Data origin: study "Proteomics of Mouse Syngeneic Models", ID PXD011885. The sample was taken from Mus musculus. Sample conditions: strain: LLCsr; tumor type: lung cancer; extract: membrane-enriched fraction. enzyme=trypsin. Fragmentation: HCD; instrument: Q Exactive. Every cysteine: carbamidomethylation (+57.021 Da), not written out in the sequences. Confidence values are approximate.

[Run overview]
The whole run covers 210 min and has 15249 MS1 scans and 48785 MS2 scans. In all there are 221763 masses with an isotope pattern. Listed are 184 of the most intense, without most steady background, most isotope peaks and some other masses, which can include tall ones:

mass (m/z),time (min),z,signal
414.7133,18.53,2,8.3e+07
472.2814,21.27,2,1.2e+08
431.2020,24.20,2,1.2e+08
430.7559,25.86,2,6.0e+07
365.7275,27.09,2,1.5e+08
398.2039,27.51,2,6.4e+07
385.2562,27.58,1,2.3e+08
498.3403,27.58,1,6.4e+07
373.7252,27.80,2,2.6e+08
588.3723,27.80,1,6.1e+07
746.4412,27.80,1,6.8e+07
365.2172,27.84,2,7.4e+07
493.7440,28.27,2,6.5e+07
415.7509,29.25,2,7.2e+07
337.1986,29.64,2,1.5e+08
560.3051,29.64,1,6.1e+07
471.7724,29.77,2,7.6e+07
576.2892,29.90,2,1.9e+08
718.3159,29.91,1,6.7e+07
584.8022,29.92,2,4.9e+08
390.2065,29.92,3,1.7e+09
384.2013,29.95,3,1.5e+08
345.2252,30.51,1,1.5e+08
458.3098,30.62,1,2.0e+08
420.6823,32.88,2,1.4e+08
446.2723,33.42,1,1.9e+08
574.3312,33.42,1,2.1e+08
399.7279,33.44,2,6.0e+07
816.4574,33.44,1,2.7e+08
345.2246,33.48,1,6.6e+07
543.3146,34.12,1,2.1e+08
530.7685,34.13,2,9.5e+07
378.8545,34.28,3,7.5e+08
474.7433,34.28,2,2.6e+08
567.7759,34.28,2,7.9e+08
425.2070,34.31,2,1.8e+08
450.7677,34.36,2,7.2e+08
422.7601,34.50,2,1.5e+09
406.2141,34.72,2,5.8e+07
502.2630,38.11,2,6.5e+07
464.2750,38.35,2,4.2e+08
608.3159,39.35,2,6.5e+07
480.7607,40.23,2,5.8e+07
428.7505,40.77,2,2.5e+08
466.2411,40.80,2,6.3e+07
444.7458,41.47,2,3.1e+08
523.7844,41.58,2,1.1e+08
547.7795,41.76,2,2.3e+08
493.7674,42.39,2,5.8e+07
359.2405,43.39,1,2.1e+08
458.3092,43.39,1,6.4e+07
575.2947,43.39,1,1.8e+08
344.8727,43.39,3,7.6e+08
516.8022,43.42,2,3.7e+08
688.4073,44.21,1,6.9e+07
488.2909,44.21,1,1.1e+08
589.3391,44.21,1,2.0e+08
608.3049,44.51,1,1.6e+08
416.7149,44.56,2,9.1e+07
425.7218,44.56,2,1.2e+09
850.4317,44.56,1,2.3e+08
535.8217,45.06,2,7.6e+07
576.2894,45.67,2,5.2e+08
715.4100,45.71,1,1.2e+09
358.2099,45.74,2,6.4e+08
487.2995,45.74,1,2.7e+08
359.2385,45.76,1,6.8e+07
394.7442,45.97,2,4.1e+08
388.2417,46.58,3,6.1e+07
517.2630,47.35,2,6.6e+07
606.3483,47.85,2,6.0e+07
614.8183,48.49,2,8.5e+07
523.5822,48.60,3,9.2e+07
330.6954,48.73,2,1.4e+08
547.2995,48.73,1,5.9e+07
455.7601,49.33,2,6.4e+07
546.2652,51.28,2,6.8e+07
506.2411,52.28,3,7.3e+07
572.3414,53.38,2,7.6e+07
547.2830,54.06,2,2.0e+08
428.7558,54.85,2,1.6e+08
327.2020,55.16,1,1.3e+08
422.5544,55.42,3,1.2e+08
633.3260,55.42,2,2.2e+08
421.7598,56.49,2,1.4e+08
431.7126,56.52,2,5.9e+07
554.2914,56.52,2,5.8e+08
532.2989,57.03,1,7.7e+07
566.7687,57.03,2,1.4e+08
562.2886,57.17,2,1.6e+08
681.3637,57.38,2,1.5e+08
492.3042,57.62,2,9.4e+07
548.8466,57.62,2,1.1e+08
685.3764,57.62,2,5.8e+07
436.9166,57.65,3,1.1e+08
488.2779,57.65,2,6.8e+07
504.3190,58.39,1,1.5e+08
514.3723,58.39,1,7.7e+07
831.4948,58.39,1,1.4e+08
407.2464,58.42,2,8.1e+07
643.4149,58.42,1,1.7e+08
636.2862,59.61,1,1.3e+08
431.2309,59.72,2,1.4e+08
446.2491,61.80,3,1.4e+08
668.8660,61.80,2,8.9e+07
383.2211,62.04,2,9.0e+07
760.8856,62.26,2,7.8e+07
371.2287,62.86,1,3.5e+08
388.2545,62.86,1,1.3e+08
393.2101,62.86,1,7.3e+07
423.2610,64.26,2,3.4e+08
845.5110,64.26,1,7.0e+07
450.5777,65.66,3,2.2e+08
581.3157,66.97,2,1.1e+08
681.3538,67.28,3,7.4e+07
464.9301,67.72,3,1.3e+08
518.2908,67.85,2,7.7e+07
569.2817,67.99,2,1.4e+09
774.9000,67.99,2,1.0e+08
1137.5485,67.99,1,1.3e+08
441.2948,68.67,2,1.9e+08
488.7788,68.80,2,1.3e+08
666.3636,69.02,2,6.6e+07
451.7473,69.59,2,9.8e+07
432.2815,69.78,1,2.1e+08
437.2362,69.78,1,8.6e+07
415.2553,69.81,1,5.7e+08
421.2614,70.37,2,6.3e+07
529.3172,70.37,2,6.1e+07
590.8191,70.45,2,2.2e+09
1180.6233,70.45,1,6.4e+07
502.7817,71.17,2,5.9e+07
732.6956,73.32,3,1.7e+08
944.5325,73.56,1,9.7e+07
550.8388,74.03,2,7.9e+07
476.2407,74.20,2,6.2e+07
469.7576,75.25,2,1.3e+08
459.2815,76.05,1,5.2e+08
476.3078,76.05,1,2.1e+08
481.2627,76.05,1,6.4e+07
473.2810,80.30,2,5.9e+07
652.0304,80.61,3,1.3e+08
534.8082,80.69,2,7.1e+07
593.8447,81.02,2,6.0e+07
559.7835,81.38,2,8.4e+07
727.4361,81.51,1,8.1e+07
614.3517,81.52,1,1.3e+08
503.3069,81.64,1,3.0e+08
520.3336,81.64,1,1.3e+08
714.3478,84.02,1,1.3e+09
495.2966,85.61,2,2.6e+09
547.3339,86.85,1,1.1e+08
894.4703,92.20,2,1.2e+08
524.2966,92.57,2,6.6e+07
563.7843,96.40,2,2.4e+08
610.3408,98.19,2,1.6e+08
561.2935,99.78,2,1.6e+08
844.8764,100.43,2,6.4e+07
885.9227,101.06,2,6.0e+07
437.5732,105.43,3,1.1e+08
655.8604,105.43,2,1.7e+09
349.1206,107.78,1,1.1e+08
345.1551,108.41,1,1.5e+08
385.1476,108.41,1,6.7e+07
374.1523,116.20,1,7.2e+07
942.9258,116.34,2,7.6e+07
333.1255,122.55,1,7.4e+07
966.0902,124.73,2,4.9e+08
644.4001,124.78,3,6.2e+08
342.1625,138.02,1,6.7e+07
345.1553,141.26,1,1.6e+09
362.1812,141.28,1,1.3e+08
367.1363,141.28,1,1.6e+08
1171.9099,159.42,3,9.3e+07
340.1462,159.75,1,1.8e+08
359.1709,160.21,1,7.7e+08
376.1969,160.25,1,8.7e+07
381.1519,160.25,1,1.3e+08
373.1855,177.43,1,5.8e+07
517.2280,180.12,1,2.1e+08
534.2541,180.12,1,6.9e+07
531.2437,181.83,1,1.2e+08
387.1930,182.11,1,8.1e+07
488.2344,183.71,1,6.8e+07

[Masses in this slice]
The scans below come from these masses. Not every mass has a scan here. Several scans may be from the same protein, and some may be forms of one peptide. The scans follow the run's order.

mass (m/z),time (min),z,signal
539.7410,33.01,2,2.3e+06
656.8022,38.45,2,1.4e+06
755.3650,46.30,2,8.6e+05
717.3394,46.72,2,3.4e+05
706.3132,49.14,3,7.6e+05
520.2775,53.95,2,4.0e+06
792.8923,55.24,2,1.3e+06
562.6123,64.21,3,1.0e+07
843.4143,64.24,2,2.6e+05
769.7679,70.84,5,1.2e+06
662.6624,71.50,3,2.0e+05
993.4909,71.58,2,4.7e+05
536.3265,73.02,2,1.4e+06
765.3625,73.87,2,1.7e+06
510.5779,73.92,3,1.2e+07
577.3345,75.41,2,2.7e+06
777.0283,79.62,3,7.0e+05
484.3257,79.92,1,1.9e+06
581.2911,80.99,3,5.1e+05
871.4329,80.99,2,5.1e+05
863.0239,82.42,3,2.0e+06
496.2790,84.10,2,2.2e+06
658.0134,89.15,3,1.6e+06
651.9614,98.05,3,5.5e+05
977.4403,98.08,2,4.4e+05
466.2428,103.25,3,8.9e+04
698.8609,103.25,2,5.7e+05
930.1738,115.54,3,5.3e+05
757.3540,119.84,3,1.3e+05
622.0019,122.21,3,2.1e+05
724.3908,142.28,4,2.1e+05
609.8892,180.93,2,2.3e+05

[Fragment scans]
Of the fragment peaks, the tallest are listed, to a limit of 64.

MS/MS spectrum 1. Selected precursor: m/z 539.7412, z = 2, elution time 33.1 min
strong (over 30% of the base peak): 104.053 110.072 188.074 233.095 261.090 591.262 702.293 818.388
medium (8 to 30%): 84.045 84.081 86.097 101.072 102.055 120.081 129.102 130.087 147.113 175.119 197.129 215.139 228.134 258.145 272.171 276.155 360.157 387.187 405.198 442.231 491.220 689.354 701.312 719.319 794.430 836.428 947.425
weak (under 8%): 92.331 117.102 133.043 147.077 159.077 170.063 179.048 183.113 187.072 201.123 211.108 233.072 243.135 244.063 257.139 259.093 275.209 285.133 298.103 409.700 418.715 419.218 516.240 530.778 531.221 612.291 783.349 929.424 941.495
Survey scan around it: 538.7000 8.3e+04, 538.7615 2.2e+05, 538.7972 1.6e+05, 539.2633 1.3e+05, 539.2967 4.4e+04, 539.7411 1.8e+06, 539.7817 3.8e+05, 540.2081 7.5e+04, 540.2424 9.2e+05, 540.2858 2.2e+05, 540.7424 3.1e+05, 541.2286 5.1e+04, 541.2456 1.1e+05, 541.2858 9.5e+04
Assigned peaks:
- y1, 147.113
- y2, 276.155
- y3, 405.198
- y5, 591.262
- y6, 719.319
- y7, 818.388
- y7^2, 409.700
- y8, 947.425
- b2, 261.090
- b3, 360.157
- y1-18, 129.102
- y1-17, 130.087
- y2-18, 258.145
- y3-18, 387.187
- y6-18, 701.312
- y6-17, 702.293
- y8-18, 929.424
- a2, 233.095
- precursor-17^2, 531.221
- internal GE-28, 159.077
- internal GE, 187.072
- internal VQ, 228.134
- internal EE, 259.093
- imm. E-18, 84.045
- imm. K-17, 84.081
- imm. Q, 101.072
- imm. E, 102.055
- imm. M, 104.053
Proposed sequence: MEVQGEEEK, very strong

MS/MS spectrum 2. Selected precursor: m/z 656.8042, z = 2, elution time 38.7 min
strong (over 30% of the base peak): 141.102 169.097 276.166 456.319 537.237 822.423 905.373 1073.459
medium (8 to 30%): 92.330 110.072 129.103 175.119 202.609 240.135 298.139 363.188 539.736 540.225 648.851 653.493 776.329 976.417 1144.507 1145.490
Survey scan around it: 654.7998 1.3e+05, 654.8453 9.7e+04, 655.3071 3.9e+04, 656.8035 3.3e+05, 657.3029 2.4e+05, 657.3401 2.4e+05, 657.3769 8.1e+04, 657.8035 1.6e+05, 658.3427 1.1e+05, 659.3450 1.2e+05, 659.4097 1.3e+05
Assigned peaks:
- y1, 175.119
- y2, 276.166
- y7, 776.329
- y8, 905.373
- y9, 976.417
- y10, 1073.459
- y10^2, 537.237
- y11, 1144.507
- b2, 169.097
- b3, 240.135
- a2, 141.102
- internal PAE, 298.139
Proposed sequence: APAPAEGCAPDTR, very strong

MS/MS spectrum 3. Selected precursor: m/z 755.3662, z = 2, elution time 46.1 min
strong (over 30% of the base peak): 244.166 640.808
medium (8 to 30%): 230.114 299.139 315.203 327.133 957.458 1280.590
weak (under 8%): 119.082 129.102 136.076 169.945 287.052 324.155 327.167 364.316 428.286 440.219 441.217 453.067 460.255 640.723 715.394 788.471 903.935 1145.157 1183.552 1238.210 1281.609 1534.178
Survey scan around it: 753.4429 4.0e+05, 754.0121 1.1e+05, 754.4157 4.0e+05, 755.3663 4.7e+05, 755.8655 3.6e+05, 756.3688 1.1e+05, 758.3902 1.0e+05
Assigned peaks:
- y4, 460.255
- y9, 957.458
- y11, 1183.552
- y12, 1280.590
- y12^2, 640.808
- b2, 230.114
- b3, 327.167
- internal PPE, 324.155
Proposed sequence: TQPPEPAAEETPSR, strong

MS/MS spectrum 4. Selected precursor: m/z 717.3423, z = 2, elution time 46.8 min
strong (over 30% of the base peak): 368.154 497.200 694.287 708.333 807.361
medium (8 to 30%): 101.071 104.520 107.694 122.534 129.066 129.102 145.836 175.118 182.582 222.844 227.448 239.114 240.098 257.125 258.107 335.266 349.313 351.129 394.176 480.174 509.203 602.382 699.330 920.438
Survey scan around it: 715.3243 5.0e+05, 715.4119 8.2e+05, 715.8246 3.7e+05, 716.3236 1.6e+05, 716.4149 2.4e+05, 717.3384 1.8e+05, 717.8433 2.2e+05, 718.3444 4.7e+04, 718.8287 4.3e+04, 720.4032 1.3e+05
Assigned peaks:
- y3, 394.176
- y4, 509.203
- y6, 694.287
- y7, 807.361
- y8, 920.438
- b2, 257.125
- y1-18, 129.102
- b2-18, 239.114
- b2-17, 240.098
- b3-17, 368.154
- b4-17, 497.200
- a1, 101.071
- precursor-18^2, 708.333
- internal QE, 258.107
Proposed sequence: QQQELLGQDCSK, very strong

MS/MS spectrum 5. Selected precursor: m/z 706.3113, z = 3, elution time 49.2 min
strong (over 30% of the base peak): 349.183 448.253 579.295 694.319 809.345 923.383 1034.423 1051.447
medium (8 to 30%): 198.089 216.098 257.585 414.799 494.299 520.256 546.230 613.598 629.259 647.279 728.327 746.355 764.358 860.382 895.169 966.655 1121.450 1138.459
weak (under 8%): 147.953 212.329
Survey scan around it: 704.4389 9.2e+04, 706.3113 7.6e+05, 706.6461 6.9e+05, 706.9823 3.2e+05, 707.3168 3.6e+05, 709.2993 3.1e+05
Assigned peaks:
- y3, 349.183
- y4, 448.253
- y5, 579.295
- y6, 694.319
- y7, 809.345
- y8, 923.383
- y9, 1051.447
- b7, 764.358
- y9-17, 1034.423
- y10-17, 1121.450
- b5-18, 546.230
- b6-18, 647.279
- b8-18, 860.382
- internal NT-18, 198.089
- internal NT, 216.098
Proposed sequence: EPHAETVNTSQNDDMVSSR, very strong

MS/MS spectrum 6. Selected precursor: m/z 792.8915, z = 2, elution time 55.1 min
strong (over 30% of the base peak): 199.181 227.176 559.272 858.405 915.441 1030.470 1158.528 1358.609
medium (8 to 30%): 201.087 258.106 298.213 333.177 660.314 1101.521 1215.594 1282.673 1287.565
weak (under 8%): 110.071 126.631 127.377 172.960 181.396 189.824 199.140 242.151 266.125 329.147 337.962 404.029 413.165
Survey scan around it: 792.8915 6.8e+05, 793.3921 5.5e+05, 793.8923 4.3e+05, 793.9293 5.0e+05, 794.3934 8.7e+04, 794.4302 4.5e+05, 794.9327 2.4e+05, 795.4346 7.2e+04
Assigned peaks: none
Proposed sequence: unassigned

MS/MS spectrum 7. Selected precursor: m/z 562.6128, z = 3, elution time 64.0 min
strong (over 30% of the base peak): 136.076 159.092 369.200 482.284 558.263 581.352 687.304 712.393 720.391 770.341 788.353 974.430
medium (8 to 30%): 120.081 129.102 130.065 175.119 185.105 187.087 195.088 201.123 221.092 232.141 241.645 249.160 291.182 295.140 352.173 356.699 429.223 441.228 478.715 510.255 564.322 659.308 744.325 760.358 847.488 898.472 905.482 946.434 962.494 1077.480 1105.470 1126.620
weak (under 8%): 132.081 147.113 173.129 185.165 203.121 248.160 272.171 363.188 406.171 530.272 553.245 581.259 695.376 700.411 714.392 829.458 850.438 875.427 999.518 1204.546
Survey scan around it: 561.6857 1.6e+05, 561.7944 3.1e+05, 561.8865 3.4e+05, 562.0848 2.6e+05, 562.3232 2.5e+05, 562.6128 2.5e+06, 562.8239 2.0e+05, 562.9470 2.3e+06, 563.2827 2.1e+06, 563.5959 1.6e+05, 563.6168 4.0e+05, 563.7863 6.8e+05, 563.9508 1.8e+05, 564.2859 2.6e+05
Assigned peaks:
- y1, 175.119
- y2, 232.141
- y3, 369.200
- y3^2, 185.105
- y4, 482.284
- y4^2, 241.645
- y5, 581.352
- y5^2, 291.182
- y6, 712.393
- y6^2, 356.699
- y7, 898.472
- y8, 999.518
- b4, 429.223
- b5, 558.263
- b6, 687.304
- b7, 788.353
- b8, 974.430
- b9, 1105.470
- b9^2, 553.245
- b10, 1204.546
- y3-17, 352.173
- y5-17, 564.322
- y7-17^2, 441.228
- b7-18, 770.341
- b8-18^2, 478.715
- a5, 530.272
- a6, 659.308
- a7, 760.358
- a8, 946.434
- a9, 1077.480
- internal HG, 195.088
- imm. W, 159.092
Proposed sequence: RNSAEETWMVIHGR, very strong

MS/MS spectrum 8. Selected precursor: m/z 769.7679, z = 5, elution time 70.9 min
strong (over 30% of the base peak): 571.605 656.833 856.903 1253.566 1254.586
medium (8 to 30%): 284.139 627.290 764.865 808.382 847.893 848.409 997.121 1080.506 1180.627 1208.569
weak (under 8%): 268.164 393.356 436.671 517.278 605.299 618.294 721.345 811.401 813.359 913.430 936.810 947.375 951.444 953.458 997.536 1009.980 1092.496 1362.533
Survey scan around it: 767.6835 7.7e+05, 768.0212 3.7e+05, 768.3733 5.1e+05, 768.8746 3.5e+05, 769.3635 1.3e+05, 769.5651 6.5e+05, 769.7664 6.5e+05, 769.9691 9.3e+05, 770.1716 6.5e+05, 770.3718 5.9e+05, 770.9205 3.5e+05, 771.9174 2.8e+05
Assigned peaks:
- y4, 517.278
- y13^2, 721.345
- y14^2, 764.865
- y15^2, 808.382
- y16^2, 856.903
- y16^3, 571.605
- y17^2, 913.430
- b19^2, 1009.980
- y16-18^2, 847.893
- b3-18, 268.164
Proposed sequence: VSVGNLSVTSQDEERSESNLPSSSSSESGPHRPCLK with an M+1 precursor, weak / VSVGN(deam)LSVTSQDEERSESNLPSSSSSESGPHRPCLK, very weak / VSVGNLSVTSQDEERSESN(deam)LPSSSSSESGPHRPCLK, very weak
Either deamidation, or the instrument picked a heavier isotope.

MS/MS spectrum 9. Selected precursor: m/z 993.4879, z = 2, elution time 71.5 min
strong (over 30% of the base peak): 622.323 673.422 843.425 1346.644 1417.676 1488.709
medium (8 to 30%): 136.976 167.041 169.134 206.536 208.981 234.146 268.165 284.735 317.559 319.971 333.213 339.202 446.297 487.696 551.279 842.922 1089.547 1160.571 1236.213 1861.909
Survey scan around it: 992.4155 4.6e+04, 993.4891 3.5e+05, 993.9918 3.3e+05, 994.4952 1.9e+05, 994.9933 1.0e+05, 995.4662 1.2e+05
Assigned peaks:
- y2, 234.146
- y3, 333.213
- y4, 446.297
- y7, 673.422
- y11, 1089.547
- y12, 1160.571
- y14, 1346.644
- y15, 1417.676
- y16, 1488.709
- y18^2, 842.922
- b6-18, 551.279
- b7-18, 622.323
- internal PVA, 268.165
- internal PVAA, 339.202
- y18^2+i, 843.425
Proposed sequence: EATPVAAGEAGDEDGAVIVSK, very strong

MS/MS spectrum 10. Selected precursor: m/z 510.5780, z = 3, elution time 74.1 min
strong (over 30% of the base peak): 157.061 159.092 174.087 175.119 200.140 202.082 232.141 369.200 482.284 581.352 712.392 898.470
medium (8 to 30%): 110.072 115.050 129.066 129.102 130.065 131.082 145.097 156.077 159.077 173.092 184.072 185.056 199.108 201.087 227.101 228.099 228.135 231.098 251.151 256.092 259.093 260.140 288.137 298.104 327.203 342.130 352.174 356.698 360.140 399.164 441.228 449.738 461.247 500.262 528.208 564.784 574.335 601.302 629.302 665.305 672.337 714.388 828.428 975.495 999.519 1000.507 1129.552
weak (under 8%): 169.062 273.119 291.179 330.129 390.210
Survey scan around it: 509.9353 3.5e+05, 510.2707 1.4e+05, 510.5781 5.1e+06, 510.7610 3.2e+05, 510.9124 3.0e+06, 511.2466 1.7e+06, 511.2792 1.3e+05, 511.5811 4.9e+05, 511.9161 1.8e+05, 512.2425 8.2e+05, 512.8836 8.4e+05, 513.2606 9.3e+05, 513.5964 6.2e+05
Relative to scan 7, this peptide measures about 156.10 Da lighter. Recurring here: scan 7's y3, y4, y5, y5^2, y6, y6^2, y7 and y8. Moved by the same mass: that scan's b4 to 273.119 (b3 here).
Assigned peaks:
- y1, 175.119
- y2, 232.141
- y3, 369.200
- y4, 482.284
- y5, 581.352
- y5^2, 291.179
- y6, 712.392
- y6^2, 356.698
- y7, 898.470
- y7^2, 449.738
- y8, 999.519
- y8^2, 500.262
- y9^2, 564.784
- y10^2, 629.302
- b2, 202.082
- b3, 273.119
- y3-17, 352.174
- y7-17^2, 441.228
- b2-18, 184.072
- b2-17, 185.056
- b3-17, 256.092
- a2, 174.087
- internal SA-28, 131.082
- internal SA, 159.077
- internal AE-28, 173.092
- internal AE, 201.087
- internal ET, 231.098
- internal IH, 251.151
- internal EE, 259.093
- internal AEE, 330.129
- internal EET-18, 342.130
- internal EET, 360.140
- imm. H, 110.072
- imm. W, 159.092
Proposed sequence: NSAEETWMVIHGR, very strong

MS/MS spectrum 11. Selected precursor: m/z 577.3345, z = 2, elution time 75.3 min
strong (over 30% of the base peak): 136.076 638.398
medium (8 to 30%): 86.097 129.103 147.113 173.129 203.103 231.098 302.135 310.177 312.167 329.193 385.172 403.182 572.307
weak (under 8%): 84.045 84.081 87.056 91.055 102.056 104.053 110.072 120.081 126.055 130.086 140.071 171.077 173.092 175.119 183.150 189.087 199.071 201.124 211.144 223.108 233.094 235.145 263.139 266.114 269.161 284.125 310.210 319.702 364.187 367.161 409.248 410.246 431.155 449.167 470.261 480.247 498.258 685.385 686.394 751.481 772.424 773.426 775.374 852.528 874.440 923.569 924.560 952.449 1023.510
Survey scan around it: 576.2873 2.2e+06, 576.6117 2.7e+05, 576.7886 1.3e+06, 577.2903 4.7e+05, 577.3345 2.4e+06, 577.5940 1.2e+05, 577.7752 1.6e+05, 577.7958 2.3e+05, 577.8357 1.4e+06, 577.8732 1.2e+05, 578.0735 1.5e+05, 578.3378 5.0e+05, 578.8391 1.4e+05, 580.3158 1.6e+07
Assigned peaks:
- y1, 175.119
- y3, 329.193
- y6, 638.398
- y6^2, 319.702
- y7, 751.481
- y8, 852.528
- y9, 923.569
- b2, 231.098
- b3, 302.135
- b4, 403.182
- y3-17, 312.167
- b3-18, 284.125
- b4-18, 385.172
- b5-18, 498.258
- a2, 203.103
- internal AT, 173.092
- internal IP-28, 183.150
- internal IP, 211.144
- internal PLV, 310.210
- imm. E-18, 84.045
- imm. L/I, 86.097
- imm. E, 102.056
Proposed sequence: TEATIPLVPGR, very strong

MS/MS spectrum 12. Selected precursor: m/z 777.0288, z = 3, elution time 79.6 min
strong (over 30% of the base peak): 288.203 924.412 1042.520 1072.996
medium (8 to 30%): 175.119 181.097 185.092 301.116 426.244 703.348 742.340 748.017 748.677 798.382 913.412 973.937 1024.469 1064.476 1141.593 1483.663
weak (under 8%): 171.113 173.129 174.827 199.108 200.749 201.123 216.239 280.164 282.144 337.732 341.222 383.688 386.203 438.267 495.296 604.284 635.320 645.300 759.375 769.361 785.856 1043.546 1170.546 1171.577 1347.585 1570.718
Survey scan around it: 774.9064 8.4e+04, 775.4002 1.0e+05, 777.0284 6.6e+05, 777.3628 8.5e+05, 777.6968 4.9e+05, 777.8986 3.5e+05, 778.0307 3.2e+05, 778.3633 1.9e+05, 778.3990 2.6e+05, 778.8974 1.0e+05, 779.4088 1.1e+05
Assigned peaks:
- y1, 175.119
- y2, 288.203
- y5, 635.320
- y6, 798.382
- y7, 913.412
- y9, 1170.546
- y12, 1483.663
- y12^2, 742.340
- y13, 1570.718
- y13^2, 785.856
- y15^2, 924.412
- y16^2, 973.937
- y17^2, 1024.469
- y18^2, 1072.996
- y19^3, 748.017
- b2, 185.092
- b3, 282.144
- b7, 759.375
- y3-17, 386.203
- y18-17^2, 1064.476
- internal PT-28, 171.113
- internal TV-28, 173.129
- internal PT-18, 181.097
- internal PT, 199.108
- internal TV, 201.123
Proposed sequence: SPPTVYNSPTDKEDYMTDLR, very strong

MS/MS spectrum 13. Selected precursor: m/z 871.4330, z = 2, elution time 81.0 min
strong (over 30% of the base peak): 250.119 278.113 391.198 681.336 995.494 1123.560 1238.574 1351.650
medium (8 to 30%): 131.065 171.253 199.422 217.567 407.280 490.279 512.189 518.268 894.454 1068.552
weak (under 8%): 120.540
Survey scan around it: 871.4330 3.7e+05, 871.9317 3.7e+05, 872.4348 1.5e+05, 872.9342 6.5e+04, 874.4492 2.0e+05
Assigned peaks:
- y5, 518.268
- y6, 681.336
- y8, 894.454
- y9, 995.494
- y10, 1123.560
- y11, 1238.574
- y12, 1351.650
- b2, 278.113
- b3, 391.198
- a2, 250.119
Proposed sequence: NYILDQTNVYGSAQR, very strong

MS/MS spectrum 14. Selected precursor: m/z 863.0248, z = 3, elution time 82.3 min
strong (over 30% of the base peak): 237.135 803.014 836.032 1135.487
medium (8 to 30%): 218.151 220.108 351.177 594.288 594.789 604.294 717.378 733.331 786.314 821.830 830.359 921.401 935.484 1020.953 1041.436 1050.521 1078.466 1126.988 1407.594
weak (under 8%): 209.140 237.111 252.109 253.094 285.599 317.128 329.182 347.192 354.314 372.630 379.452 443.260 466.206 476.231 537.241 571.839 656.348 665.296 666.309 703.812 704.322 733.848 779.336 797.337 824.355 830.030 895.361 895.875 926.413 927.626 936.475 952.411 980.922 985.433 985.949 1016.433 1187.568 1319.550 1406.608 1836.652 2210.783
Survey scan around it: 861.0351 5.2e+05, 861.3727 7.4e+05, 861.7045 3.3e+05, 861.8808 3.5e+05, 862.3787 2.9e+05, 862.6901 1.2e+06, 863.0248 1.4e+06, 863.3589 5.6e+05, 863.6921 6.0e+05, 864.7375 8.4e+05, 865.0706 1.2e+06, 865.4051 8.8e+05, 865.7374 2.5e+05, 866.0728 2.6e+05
Assigned peaks: none
Proposed sequence: no confident match

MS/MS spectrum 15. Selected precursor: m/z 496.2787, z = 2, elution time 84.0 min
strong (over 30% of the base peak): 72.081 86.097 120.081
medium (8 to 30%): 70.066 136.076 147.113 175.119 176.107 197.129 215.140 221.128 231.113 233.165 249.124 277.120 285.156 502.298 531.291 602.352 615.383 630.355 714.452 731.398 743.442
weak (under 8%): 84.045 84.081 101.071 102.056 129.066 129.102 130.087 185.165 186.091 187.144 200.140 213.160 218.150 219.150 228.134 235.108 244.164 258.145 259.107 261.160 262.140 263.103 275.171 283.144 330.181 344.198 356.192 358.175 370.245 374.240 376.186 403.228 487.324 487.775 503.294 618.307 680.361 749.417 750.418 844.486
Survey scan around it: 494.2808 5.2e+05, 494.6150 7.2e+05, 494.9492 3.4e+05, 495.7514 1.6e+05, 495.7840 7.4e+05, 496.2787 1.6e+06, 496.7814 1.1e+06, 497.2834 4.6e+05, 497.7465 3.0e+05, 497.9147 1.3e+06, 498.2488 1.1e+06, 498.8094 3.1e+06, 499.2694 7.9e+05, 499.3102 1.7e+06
Assigned peaks:
- y1, 147.113
- y2, 275.171
- y3, 374.240
- y4, 487.324
- y4^2, 244.164
- y5, 602.352
- y6, 749.417
- b5, 618.307
- y1-18, 129.102
- y1-17, 130.087
- y2-17, 258.145
- y7-18, 844.486
- a1, 102.056
- a2, 215.140
- internal LV-28, 185.165
- internal VQ-28, 200.140
- internal LV, 213.160
- internal VQ, 228.134
- internal IF-28, 233.165
- internal FD-28, 235.108
- internal IF, 261.160
- internal FD, 263.103
- internal IFD, 376.186
- imm. V, 72.081
- imm. E-18, 84.045
- imm. K-17, 84.081
- imm. L/I, 86.097
- imm. Q, 101.071
- imm. F, 120.081
Proposed sequence: EIFDLVQK, very strong

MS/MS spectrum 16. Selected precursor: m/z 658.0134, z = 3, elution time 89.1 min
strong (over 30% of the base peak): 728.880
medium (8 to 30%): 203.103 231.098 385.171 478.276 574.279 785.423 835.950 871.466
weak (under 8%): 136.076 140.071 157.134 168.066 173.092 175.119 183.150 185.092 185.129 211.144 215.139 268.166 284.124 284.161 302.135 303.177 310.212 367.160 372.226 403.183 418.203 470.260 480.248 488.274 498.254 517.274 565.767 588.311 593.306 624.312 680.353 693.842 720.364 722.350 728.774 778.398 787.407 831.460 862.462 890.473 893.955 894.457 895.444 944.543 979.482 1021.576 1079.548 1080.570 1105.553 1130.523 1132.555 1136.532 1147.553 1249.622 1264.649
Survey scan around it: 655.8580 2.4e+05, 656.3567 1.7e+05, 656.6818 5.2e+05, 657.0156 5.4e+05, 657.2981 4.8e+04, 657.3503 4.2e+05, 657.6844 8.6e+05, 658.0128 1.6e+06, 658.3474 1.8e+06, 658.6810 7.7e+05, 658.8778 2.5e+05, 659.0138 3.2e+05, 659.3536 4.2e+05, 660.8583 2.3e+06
Against scan 11, this peptide measures about 818.36 Da heavier. Recurring here: that scan's b2, b3, b4 and y1. Moved by the same mass, divided by the ion's charge: scan 11's y3 to 1147.553 (y10 here), y6^2 to 728.880 (y13^2 here).
Assigned peaks:
- y1, 175.119
- y4, 478.276
- y5, 593.306
- y6, 722.350
- y10, 1147.553
- y10^2, 574.279
- y12^2, 680.353
- y13^2, 728.880
- y14^2, 785.423
- y15^2, 835.950
- y16^2, 871.466
- b2, 231.098
- b3, 302.135
- b4, 403.183
- y10-17, 1130.523
- y10-17^2, 565.767
- y13-17^2, 720.364
- y16-18^2, 862.462
- b3-18, 284.124
- b4-18, 385.171
- b5-18, 498.254
- a2, 203.103
- internal AT, 173.092
- internal IP-28, 183.150
- internal IP, 211.144
- internal TI, 215.139
- internal PLV, 310.212
Proposed sequence: TEATIPLVPGRDEDFVGR, very strong
Probable co-eluting peptide: LASTLVHLGEYQAAVDGAR/3 at m/z 657.68, with b2 185.129, y3 303.177, y4 418.203, y5 517.274, y6 588.311, y8 787.407, b10 1021.576, y11 1136.532, y12 1249.622

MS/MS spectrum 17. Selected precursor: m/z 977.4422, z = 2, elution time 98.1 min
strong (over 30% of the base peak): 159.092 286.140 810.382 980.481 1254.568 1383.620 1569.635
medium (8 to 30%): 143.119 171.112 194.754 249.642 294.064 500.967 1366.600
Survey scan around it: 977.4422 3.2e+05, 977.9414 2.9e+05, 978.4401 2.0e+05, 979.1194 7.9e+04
Assigned peaks:
- y6, 810.382
- y8, 980.481
- y10, 1254.568
- y11, 1383.620
- b2, 171.112
- b3, 286.140
- y11-17, 1366.600
- a2, 143.119
Proposed sequence: GIDVDAENCAVCIENFK, strong

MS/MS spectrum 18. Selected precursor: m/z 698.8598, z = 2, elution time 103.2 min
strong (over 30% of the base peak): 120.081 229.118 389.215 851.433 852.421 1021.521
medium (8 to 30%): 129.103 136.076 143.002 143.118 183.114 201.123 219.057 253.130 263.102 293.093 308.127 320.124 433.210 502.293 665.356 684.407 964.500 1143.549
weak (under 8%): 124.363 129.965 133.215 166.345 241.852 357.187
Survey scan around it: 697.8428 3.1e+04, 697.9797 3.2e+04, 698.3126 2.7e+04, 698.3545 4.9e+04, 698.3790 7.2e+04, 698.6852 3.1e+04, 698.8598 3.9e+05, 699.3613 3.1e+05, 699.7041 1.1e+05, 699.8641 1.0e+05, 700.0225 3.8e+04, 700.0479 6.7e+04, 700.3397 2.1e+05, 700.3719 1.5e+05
Assigned peaks:
- y3, 389.215
- y4, 502.293
- y5, 665.356
- y7, 851.433
- y8, 964.500
- y9, 1021.521
- b2, 229.118
- b4, 433.210
- y1-18, 129.103
- a2, 201.123
- internal DF, 263.102
- internal DFG, 320.124
- imm. F, 120.081
- imm. Y, 136.076
Proposed sequence: LDFGIGEYINQK, very strong

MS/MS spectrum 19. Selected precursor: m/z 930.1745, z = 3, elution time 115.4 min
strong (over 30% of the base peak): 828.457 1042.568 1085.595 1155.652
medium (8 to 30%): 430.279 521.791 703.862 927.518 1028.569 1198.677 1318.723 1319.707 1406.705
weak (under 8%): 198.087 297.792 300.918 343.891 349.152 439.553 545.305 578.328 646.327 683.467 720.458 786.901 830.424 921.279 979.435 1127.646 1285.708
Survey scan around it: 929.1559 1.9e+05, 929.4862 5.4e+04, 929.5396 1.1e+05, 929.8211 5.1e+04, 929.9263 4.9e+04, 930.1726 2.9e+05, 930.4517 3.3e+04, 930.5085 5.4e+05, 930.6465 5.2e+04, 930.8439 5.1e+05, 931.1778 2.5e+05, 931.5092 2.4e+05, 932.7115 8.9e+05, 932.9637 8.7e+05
Assigned peaks:
- y4, 430.279
- y5, 545.305
- y8, 828.457
- y9, 927.518
- y10, 1028.569
- y11, 1085.595
- y12, 1198.677
- y13, 1285.708
- b7, 830.424
- b9, 1042.568
- b9^2, 521.791
- b10, 1155.652
- b10^2, 578.328
- b11, 1318.723
- b14-18^2, 786.901
- internal YGQ, 349.152
Proposed sequence: YGIRPENVIIYGQSIGTVPSVDLAAR, strong

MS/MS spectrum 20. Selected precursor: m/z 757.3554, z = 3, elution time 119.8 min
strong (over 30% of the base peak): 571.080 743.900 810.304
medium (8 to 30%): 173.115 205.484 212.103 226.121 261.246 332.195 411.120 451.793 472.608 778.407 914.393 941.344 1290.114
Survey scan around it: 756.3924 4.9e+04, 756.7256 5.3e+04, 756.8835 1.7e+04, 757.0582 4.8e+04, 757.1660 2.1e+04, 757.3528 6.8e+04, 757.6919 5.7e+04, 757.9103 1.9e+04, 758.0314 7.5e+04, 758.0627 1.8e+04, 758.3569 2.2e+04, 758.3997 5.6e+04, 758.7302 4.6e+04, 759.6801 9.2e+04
Assigned peaks:
- y7, 810.304
- y8, 941.344
- b3, 332.195
Proposed sequence: LAFLPPDPTYTLMCDESGSR, weak

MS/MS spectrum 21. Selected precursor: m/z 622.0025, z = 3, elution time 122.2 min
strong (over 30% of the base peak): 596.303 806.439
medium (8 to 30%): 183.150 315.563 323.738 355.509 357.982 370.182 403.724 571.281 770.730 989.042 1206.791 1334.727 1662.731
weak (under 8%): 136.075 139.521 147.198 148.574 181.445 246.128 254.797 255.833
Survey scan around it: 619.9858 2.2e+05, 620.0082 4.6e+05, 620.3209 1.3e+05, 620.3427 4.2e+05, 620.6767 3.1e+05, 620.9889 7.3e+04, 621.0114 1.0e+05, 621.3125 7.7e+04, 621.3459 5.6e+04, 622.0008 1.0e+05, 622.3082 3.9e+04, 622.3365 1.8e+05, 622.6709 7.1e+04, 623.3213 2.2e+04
Assigned peaks:
- y5, 596.303
- y7, 806.439
- y7^2, 403.724
- b5, 571.281
Proposed sequence: SPLCLLSSSLPLSSQFK, weak

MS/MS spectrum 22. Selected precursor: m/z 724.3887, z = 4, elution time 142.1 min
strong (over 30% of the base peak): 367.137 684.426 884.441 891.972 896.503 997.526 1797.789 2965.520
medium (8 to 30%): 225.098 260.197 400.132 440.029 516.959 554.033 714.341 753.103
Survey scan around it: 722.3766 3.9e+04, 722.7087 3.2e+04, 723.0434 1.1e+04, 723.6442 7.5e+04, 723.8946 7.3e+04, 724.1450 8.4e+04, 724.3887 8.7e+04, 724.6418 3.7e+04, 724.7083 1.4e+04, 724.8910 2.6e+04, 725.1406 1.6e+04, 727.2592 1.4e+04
Assigned peaks:
- y2, 260.197
- y6, 684.426
- y8, 896.503
- b8, 884.441
- b9, 997.526
- internal SH, 225.098
Proposed sequence: KPTDLDVDLLGSLLSSHGFPDPDLVLK with an M+3 precursor, weak

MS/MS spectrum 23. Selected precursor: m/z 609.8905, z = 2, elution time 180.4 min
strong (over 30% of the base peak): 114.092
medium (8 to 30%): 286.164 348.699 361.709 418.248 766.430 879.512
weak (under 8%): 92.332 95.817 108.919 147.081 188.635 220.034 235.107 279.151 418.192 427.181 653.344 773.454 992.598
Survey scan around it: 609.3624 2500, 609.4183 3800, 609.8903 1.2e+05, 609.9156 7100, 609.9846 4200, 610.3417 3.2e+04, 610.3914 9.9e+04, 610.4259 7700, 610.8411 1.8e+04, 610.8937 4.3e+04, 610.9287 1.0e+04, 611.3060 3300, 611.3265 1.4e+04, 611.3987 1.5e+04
Assigned peaks: none
Proposed sequence: none found

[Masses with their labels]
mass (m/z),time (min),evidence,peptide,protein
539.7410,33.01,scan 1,MEVQGEEEK,Pex14
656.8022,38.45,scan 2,APAPAEGCAPDTR,Rnf149
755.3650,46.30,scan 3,TQPPEPAAEETPSR,Ahctf1
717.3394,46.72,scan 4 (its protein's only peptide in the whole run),QQQELLGQDCSK,Nus1 (rests on one peptide)
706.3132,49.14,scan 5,EPHAETVNTSQNDDMVSSR,Ahctf1
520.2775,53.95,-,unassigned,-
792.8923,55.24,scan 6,unassigned,-
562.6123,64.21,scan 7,RNSAEETWMVIHGR,Cyb5b
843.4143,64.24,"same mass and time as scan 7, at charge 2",RNSAEETWMVIHGR,Cyb5b
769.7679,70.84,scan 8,VSVGNLSVTSQDEERSESNLPSSSSSESGPHRPCLK with an M+1 precursor (only a guess),"Rnf149, if the peptide is right"
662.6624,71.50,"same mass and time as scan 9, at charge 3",EATPVAAGEAGDEDGAVIVSK,Ahctf1
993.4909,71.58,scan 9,EATPVAAGEAGDEDGAVIVSK,Ahctf1
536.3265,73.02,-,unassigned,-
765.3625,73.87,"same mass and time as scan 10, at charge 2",NSAEETWMVIHGR,Cyb5b
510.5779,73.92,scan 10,NSAEETWMVIHGR,Cyb5b
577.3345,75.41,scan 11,TEATIPLVPGR,Ndfip1
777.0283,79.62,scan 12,SPPTVYNSPTDKEDYMTDLR,Tmem209
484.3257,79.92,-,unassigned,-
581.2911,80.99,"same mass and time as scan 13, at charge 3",NYILDQTNVYGSAQR,Hnrnpul1
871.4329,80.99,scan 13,NYILDQTNVYGSAQR,Hnrnpul1
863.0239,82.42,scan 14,unassigned,-
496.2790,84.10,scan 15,EIFDLVQK,Rnf149
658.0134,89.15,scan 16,TEATIPLVPGRDEDFVGR,Ndfip1
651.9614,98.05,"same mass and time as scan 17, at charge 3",GIDVDAENCAVCIENFK,Rnf149
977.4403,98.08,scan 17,GIDVDAENCAVCIENFK,Rnf149
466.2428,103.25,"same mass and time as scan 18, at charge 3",LDFGIGEYINQK,Retreg1
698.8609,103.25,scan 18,LDFGIGEYINQK,Retreg1
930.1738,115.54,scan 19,YGIRPENVIIYGQSIGTVPSVDLAAR,Abhd17b
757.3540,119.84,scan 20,LAFLPPDPTYTLMCDESGSR (uncertain),"Abhd17b, if the peptide is right"
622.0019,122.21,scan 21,SPLCLLSSSLPLSSQFK (uncertain),"Ahctf1, if the peptide is right"
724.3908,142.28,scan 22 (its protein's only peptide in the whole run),KPTDLDVDLLGSLLSSHGFPDPDLVLK with an M+3 precursor (uncertain),"Nus1, if the peptide is right (rests on one peptide)"
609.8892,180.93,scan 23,unassigned,-

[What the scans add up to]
- Scans 2, 15 and 17: 3 peptides of E3 ubiquitin-protein ligase RNF149 (Rnf149, Q3U2C5). These scans cover residues 81-93, 166-173 and 257-273 of its 394 residues. Scan 8 may belong here too.
- Scans 3, 5 and 9: 3 peptides of Protein ELYS (Ahctf1, Q8CJF7). These scans cover residues 1679-1699, 1716-1734 and 1832-1845 of its 2243 residues. Scan 21 may belong here too.
- Scans 7 and 10: 2 peptides of Cytochrome b5 type B (Cyb5b, Q9CQX2). These scans cover residues 31-44 of its 146 residues.
- Scans 11 and 16: 2 peptides of NEDD4 family-interacting protein 1 (Ndfip1, Q8R0W6). These scans cover residues 84-101 of its 221 residues.